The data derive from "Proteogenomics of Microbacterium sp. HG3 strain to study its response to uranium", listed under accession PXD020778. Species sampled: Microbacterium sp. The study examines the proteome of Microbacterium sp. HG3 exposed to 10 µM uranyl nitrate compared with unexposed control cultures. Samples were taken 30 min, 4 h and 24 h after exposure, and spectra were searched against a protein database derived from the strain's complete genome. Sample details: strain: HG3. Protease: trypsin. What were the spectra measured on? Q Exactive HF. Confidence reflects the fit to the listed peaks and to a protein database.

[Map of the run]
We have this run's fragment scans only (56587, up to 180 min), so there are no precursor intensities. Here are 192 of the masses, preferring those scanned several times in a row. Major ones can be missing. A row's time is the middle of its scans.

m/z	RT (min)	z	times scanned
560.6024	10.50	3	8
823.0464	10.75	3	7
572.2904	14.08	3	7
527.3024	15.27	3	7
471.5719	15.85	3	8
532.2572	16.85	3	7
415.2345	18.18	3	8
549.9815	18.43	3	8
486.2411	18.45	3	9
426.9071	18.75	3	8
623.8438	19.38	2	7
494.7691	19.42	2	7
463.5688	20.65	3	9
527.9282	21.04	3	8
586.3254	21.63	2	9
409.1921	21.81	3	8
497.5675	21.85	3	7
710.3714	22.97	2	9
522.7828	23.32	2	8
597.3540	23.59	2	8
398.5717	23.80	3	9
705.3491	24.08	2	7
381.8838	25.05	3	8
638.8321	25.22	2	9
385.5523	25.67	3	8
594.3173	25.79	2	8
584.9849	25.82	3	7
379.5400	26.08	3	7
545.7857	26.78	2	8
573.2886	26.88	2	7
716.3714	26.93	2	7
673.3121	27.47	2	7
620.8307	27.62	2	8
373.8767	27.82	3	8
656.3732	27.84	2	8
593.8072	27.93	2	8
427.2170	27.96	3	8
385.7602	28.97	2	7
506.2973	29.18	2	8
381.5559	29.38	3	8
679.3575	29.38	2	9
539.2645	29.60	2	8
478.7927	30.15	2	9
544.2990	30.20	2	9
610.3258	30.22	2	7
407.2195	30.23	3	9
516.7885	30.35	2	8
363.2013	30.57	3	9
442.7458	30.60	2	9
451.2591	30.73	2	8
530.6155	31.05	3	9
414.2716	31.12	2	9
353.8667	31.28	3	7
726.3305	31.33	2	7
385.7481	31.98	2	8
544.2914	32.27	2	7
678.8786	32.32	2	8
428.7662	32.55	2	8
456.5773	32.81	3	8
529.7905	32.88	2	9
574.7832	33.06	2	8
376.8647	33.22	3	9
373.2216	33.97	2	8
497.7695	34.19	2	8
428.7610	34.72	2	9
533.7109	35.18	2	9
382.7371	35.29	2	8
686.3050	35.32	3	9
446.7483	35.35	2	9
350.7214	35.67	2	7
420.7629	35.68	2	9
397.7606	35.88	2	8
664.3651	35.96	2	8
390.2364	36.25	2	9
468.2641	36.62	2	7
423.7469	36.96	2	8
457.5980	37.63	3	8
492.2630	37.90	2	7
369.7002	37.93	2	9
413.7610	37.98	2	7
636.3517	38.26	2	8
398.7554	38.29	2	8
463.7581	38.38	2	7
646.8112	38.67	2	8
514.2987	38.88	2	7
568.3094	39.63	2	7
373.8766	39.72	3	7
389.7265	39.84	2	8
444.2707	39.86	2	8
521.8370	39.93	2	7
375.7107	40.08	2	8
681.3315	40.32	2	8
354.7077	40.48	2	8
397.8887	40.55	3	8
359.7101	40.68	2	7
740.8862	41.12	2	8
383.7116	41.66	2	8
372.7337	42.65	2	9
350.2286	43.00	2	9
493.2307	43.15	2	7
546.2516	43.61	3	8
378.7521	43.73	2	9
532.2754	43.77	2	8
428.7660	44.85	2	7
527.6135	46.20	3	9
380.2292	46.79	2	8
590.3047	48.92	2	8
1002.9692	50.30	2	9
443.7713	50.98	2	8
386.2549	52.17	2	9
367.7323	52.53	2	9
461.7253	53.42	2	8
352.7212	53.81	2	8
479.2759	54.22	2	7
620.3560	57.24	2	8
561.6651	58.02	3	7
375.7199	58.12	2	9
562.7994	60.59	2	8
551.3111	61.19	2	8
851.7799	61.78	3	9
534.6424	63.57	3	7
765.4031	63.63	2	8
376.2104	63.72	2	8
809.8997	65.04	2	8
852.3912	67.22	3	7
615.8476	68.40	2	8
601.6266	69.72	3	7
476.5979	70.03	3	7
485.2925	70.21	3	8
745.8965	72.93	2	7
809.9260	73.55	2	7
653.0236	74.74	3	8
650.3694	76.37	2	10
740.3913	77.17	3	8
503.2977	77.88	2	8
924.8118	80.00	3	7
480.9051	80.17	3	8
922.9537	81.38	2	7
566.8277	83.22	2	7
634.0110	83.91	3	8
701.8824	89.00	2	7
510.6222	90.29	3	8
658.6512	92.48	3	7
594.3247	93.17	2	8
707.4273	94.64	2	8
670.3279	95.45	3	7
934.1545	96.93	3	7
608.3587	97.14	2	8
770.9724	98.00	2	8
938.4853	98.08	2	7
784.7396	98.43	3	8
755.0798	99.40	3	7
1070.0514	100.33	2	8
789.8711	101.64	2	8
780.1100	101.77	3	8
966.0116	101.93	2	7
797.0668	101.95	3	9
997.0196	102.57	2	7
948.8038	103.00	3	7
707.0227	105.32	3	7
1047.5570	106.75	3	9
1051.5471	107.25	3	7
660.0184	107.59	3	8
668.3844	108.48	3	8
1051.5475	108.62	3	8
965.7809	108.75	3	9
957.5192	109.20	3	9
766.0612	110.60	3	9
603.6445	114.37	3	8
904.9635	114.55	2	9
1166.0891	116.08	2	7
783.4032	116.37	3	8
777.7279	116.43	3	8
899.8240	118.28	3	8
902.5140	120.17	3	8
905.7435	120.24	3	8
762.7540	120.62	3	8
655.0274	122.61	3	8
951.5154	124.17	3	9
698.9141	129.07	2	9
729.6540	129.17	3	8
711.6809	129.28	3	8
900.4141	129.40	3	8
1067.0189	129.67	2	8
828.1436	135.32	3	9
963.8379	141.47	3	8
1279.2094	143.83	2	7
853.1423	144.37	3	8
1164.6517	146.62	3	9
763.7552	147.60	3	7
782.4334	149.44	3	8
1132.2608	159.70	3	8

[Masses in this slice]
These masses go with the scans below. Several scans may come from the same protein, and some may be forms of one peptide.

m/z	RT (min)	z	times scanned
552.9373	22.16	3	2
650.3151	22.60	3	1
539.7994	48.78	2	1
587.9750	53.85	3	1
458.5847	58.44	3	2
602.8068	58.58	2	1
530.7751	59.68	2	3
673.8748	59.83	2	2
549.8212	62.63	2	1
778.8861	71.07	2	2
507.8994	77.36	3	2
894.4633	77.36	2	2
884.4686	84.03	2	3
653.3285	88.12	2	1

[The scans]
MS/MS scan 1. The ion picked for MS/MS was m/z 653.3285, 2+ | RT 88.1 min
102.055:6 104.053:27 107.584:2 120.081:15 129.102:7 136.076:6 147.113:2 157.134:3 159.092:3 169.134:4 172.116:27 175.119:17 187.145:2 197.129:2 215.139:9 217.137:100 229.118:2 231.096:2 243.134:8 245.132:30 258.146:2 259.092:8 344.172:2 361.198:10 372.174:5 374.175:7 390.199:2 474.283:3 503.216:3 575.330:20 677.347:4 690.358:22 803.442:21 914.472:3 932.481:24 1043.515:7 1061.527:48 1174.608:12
Fragment assignments: immonium E (102.055) | immonium M (104.053) | immonium W (159.092) | y1+ (175.119) | TL-CO internal (187.145) | TL-H2O internal (197.129) | TL internal (215.139) | a2+ (217.137) | ID internal (229.118) | EE-CO internal (231.096) | LE internal (243.134) | b2+ (245.132) | EE internal (259.092) | y2-NH3+ (344.172) | y2+ (361.198) | LEE internal (372.174) | b3+ (374.175) | y3+ (474.283) | b4+ (503.216) | y4+ (575.330) | y5+ (690.358) | y6+ (803.442) | y7-H2O+ (914.472) | y7+ (932.481) | y8-H2O+ (1043.515) | y8+ (1061.527) | y9+ (1174.608)
Assignment: MLEEIDTLWR (confidence 99%)

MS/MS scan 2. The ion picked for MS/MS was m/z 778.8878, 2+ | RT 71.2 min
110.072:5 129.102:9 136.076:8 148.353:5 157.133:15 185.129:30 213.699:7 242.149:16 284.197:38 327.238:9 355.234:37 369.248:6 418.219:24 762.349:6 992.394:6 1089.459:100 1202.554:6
Fragment assignments: a2+ (157.133) | b2+ (185.129) | AVA internal (242.149) | b3+ (284.197) | a4+ (327.238) | b4+ (355.234) | y3+ (418.219) | y7+ (762.349) | y9+ (992.394) | y10+ (1089.459) | y11+ (1202.554)
Assignment: LAVAIPDDSAADGWR (confidence 80%); alternatively LAVAIPDDSAEGGWR (confidence 5%)

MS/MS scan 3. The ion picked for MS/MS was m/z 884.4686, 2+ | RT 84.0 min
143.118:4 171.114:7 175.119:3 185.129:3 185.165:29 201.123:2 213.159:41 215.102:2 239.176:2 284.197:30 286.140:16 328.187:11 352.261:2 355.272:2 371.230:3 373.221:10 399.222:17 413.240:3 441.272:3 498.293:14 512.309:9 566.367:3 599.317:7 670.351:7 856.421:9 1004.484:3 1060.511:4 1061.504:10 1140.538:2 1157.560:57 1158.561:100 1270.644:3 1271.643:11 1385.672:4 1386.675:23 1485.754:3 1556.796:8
Fragment assignments: AV-CO internal (143.118) | AV internal (171.114) | y1+ (175.119) | IA internal (185.129) | a2+ (185.165) | b2+ (213.159) | VD internal (215.102) | b3+ (284.197) | AVD internal (286.140) | VDL internal (328.187) | y3+ (373.221) | IAVD internal (399.222) | b5+ (498.293) | y5+ (599.317) | y6+ (670.351) | y8+ (856.421) | y10+ (1060.511) | y11-NH3+ (1140.538) | y11+ (1157.560) | y12+ (1270.644) | y13+ (1385.672)
Assignment: VIAVDLPGFGEAPEPTR (confidence 99%)

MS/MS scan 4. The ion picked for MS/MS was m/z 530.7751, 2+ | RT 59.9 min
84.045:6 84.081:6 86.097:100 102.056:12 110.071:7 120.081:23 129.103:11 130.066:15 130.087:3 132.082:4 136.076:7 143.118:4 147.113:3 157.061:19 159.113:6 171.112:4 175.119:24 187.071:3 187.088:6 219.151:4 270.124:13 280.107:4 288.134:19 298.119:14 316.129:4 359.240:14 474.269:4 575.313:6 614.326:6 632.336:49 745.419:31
Fragment assignments: immonium E-H2O (84.045) | immonium L/I (86.097) | a1+ (102.056) | LG-CO internal (143.118) | LG internal (171.112) | y1+ (175.119) | DA internal (187.071) | a2+ (288.134) | b2-H2O+ (298.119) | b2+ (316.129) | y3+ (359.240) | y4+ (474.269) | y5+ (575.313) | y6-H2O+ (614.326) | y6+ (632.336) | y7+ (745.419)
Assignment: EWLGTDALR (confidence 99%)

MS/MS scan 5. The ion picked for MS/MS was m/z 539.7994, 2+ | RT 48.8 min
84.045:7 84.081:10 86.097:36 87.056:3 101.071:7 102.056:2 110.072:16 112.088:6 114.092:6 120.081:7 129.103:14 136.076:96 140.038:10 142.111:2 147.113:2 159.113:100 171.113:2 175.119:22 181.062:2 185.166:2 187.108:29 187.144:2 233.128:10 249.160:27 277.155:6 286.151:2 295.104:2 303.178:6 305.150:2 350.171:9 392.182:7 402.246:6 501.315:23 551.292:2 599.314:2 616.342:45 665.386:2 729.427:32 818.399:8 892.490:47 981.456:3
Fragment assignments: immonium Q-NH3 (84.045) | immonium L/I (86.097) | immonium Q (101.071) | immonium R-NH3 (112.088) | immonium Y (136.076) | a2+ (159.113) | y1+ (175.119) | b2+ (187.108) | YL-CO internal (249.160) | YL internal (277.155) | y2-NH3+ (286.151) | y2+ (303.178) | b3+ (350.171) | YLD internal (392.182) | y3+ (402.246) | y4+ (501.315) | y5-NH3+ (599.314) | y5+ (616.342) | y6+ (729.427) | y7+ (892.490)
Assignment: SVYLDVVQR (confidence 99%)

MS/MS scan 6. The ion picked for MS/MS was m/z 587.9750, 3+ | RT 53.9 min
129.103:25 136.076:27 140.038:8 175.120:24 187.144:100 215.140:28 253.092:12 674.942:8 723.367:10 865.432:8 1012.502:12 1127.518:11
Fragment assignments: immonium Y (136.076) | y1+ (175.120) | a2+ (187.144) | b2+ (215.140) | HD internal (253.092) | y5+ (723.367) | y7+ (865.432) | y8+ (1012.502) | y9+ (1127.518)
Assignment: TLIGLHDFAAYC(+57.02)KPR (confidence 90%)

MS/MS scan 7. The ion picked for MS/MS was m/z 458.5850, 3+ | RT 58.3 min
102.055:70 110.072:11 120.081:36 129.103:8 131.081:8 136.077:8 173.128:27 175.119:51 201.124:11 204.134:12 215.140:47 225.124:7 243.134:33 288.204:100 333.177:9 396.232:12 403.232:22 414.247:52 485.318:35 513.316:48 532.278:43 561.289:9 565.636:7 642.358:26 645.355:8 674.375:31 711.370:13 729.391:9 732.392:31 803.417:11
Fragment assignments: immonium E (102.055) | LS-CO internal (173.128) | y1+ (175.119) | LS internal (201.124) | LE-CO internal (215.140) | LE-H2O internal (225.124) | LE internal (243.134) | y2+ (288.204) | b4-H2O+ (396.232) | y3+ (403.232) | b4+ (414.247) | a5+ (485.318) | b5+ (513.316) | y4+ (532.278) | b6+ (642.358) | y5+ (645.355) | b7+ (729.391) | y6+ (732.392)
Assignment: RGLSVESLEDLR (confidence 99%)

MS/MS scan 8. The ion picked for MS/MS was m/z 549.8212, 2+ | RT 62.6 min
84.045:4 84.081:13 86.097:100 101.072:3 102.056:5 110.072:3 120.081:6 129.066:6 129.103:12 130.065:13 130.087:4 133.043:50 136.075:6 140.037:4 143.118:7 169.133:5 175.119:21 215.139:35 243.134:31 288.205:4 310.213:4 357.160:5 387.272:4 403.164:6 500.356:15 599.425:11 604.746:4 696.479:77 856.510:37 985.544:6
Fragment assignments: immonium E-H2O (84.045) | immonium L/I (86.097) | immonium E (102.056) | immonium C(cam) (133.043) | y1+ (175.119) | a2+ (215.139) | b2+ (243.134) | y2+ (288.205) | PVL internal (310.213) | C(+57.02)PV internal (357.160) | y3+ (387.272) | b3+ (403.164) | y4+ (500.356) | y5+ (599.425) | y6+ (696.479) | y7+ (856.510) | y8+ (985.544)
Assignment: IEC(+57.02)PVLVLR (confidence 99%)

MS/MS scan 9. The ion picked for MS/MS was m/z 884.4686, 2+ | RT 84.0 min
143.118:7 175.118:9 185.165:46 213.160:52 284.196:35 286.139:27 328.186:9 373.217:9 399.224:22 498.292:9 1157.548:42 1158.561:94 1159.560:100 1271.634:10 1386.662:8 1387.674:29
The same precursor as scan 3 and at about the same time. Shared peaks include that scan's b2+, b3+, b5+, y1+, y3+ and y11+.
Fragment assignments: y1+ (175.118) | a2+ (185.165) | b2+ (213.160) | b3+ (284.196) | AVD internal (286.139) | VDL internal (328.186) | y3+ (373.217) | IAVD internal (399.224) | b5+ (498.292) | y11+ (1157.548)
Assignment: VIAVDLPGFGEAPEPTR (confidence 90%)

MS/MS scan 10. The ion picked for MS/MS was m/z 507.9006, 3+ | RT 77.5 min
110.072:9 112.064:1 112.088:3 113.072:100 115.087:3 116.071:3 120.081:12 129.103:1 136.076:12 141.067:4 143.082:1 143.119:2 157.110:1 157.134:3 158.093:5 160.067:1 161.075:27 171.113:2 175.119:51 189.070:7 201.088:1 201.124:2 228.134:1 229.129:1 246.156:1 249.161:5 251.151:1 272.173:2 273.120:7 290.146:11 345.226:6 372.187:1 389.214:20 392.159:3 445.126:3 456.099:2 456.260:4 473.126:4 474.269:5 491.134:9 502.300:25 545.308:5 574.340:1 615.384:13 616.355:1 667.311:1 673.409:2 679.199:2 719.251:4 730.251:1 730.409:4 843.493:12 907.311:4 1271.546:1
Fragment assignments: immonium H (110.072) | immonium R-NH3 (112.088) | y1-H2O+ (157.110) | y1-NH3+ (158.093) | y1+ (175.119) | y4+ (502.300) | y5+ (615.384) | y6+ (730.409)
Assignment: (+42.01)-SEHSHDGDLVEVR (confidence 60%)

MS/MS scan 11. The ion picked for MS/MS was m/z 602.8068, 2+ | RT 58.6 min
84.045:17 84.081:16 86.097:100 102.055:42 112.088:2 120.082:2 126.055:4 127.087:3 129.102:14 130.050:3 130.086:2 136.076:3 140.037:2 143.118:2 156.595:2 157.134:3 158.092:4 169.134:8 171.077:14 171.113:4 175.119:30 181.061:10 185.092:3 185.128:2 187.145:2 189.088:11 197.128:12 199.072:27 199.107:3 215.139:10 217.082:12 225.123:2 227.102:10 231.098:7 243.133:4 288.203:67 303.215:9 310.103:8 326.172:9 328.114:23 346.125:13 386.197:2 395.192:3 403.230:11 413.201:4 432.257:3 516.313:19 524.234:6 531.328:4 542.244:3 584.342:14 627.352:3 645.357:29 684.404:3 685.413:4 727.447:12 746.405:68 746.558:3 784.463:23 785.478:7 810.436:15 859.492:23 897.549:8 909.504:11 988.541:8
Fragment assignments: immonium E-H2O (84.045) | immonium L/I (86.097) | a1+ (102.055) | immonium R-NH3 (112.088) | y1-NH3+ (158.092) | y1+ (175.119) | LT-CO internal (187.145) | a2+ (189.088) | LT-H2O internal (197.128) | b2-H2O+ (199.072) | LT internal (215.139) | b2+ (217.082) | EL-H2O internal (225.123) | TE internal (231.098) | EL internal (243.133) | y2+ (288.203) | b3-H2O+ (328.114) | b3+ (346.125) | y3+ (403.230) | y4+ (516.313) | b5-H2O+ (542.244) | y5-H2O+ (627.352) | y5+ (645.357) | y6+ (746.405) | y7+ (859.492)
Assignment: ESELTELDLR (confidence 99%)
Probably co-isolated: KAGDVIPEVLGPVVEKR (3+, m/z 602.69): y2+ (303.215) | y3+ (432.257) | y4+ (531.328) | b6+ (584.342) | y6+ (727.447) | y7+ (784.463) | b8+ (810.436) | y8+ (897.549) | b9+ (909.504)

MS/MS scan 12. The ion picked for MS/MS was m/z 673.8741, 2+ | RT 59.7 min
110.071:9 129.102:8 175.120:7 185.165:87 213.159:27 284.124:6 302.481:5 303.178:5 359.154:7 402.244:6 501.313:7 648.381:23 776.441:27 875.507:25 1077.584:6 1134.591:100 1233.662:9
Fragment assignments: y1+ (175.120) | a2+ (185.165) | b2+ (213.159) | y3+ (303.178) | VGSD internal (359.154) | y4+ (402.244) | y5+ (501.313) | y6+ (648.381) | y7+ (776.441) | y8+ (875.507) | y10+ (1077.584) | y11+ (1134.591) | y12+ (1233.662)
Assignment: IVGSDVQFVVAGR (confidence 99%)

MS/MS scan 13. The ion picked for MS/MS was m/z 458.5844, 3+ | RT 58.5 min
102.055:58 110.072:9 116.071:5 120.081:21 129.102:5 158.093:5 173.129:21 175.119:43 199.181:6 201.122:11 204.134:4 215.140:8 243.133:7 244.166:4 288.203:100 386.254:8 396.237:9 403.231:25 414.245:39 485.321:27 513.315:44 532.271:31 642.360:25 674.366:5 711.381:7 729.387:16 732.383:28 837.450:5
Same precursor as scan 7 and at about the same time. Shared peaks include that scan's b5+, b6+, b7+, y1+, y2+, y3+, y4+ and y6+.
Fragment assignments: immonium E (102.055) | y1-NH3+ (158.093) | LS-CO internal (173.129) | y1+ (175.119) | LS internal (201.122) | LE-CO internal (215.140) | LE internal (243.133) | y2+ (288.203) | b4-H2O+ (396.237) | y3+ (403.231) | b4+ (414.245) | a5+ (485.321) | b5+ (513.315) | y4+ (532.271) | b6+ (642.360) | b7-H2O+ (711.381) | b7+ (729.387) | y6+ (732.383)
Assignment: RGLSVESLEDLR (confidence 99%)

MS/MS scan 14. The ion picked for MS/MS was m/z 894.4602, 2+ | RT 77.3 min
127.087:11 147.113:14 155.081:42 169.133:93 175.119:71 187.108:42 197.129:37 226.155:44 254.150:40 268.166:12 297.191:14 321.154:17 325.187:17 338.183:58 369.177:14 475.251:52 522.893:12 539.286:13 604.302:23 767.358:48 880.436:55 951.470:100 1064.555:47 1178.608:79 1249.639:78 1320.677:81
Fragment assignments: GP-CO internal (127.087) | y1+ (147.113) | GP internal (155.081) | PV-CO internal (169.133) | a2+ (187.108) | PV internal (197.129) | VGP internal (254.150) | PVA internal (268.166) | GPVA internal (325.187) | b4+ (369.177) | y4+ (475.251) | b6+ (539.286) | y5+ (604.302) | y6+ (767.358) | y7+ (880.436) | y8+ (951.470) | y9+ (1064.555) | y10+ (1178.608) | y11+ (1249.639) | y12+ (1320.677)
Assignment: DVGPVAANLALYEAQEK (confidence 99%)

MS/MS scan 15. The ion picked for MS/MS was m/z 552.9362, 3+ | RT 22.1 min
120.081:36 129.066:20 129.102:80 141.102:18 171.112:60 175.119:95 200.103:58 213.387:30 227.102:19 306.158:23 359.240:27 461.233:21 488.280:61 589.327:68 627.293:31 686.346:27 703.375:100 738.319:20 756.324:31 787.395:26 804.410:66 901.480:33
Fragment assignments: immonium F (120.081) | a2+ (141.102) | y1+ (175.119) | EP internal (227.102) | b3+ (306.158) | y3+ (359.240) | y4+ (488.280) | y5+ (589.327) | b6+ (627.293) | y6-NH3+ (686.346) | y6+ (703.375) | b7-H2O+ (738.319) | b7+ (756.324) | y7-NH3+ (787.395) | y7+ (804.410) | y8+ (901.480)
Assignment: PAHSFSEPTNTEAIR (confidence 99%)

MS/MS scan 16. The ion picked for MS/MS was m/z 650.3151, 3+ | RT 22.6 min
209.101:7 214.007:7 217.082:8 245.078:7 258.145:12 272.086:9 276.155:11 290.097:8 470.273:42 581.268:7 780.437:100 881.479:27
Fragment assignments: b2+ (217.082) | y2-H2O+ (258.145) | y2+ (276.155) | b6+ (581.268)
Assignment: TDAGVHASGQVAHVDLDEK (confidence 60%)
Probably co-isolated: SSDETPNVPTPR (2+, m/z 650.31): b3+ (290.097) | y4+ (470.273) | y7+ (780.437) | y8+ (881.479)

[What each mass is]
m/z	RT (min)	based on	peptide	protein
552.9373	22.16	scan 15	PAHSFSEPTNTEAIR	ppc
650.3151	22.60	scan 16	TDAGVHASGQVAHVDLDEK (uncertain)	truA, if the peptide is right
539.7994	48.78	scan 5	SVYLDVVQR	Dihydrolipoamide acetyltransferase (A0A4Y4B067)
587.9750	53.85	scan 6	TLIGLHDFAAYC(+57.02)KPR	truA
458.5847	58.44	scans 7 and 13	RGLSVESLEDLR	ppc
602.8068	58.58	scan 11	ESELTELDLR	-
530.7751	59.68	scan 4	EWLGTDALR	-
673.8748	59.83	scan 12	IVGSDVQFVVAGR	truA
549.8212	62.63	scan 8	IEC(+57.02)PVLVLR	Dihydrolipoamide acetyltransferase (A0A4Y4B067)
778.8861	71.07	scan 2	LAVAIPDDSAADGWR (uncertain)	-
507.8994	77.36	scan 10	(+42.01)-SEHSHDGDLVEVR (uncertain)	-
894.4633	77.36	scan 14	DVGPVAANLALYEAQEK	ppc
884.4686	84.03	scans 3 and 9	VIAVDLPGFGEAPEPTR	Dihydrolipoamide acetyltransferase (A0A4Y4B067)
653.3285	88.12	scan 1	MLEEIDTLWR	ppc

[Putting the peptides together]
- Scans 1, 7, 13, 14 and 15: 4 peptides of Phosphoenolpyruvate carboxylase (ppc, A0A4Y4BB56, Microbacterium maritypicum). These scans cover residues 3-17, 207-216, 561-577 and 720-731 of its 897 residues.
- Scans 3, 5, 8 and 9: 3 peptides of Dihydrolipoamide acetyltransferase (MLI01_00900, A0A4Y4B067, Microbacterium maritypicum). These scans cover residues 55-63, 68-84 and 199-207 of its 260 residues.
- Scans 6 and 12: 2 peptides of tRNA pseudouridine synthase A (truA, A0AAD3X1E5, Microbacterium maritypicum). These scans cover residues 37-49 and 162-176 of its 282 residues. Scan 16 may belong here too.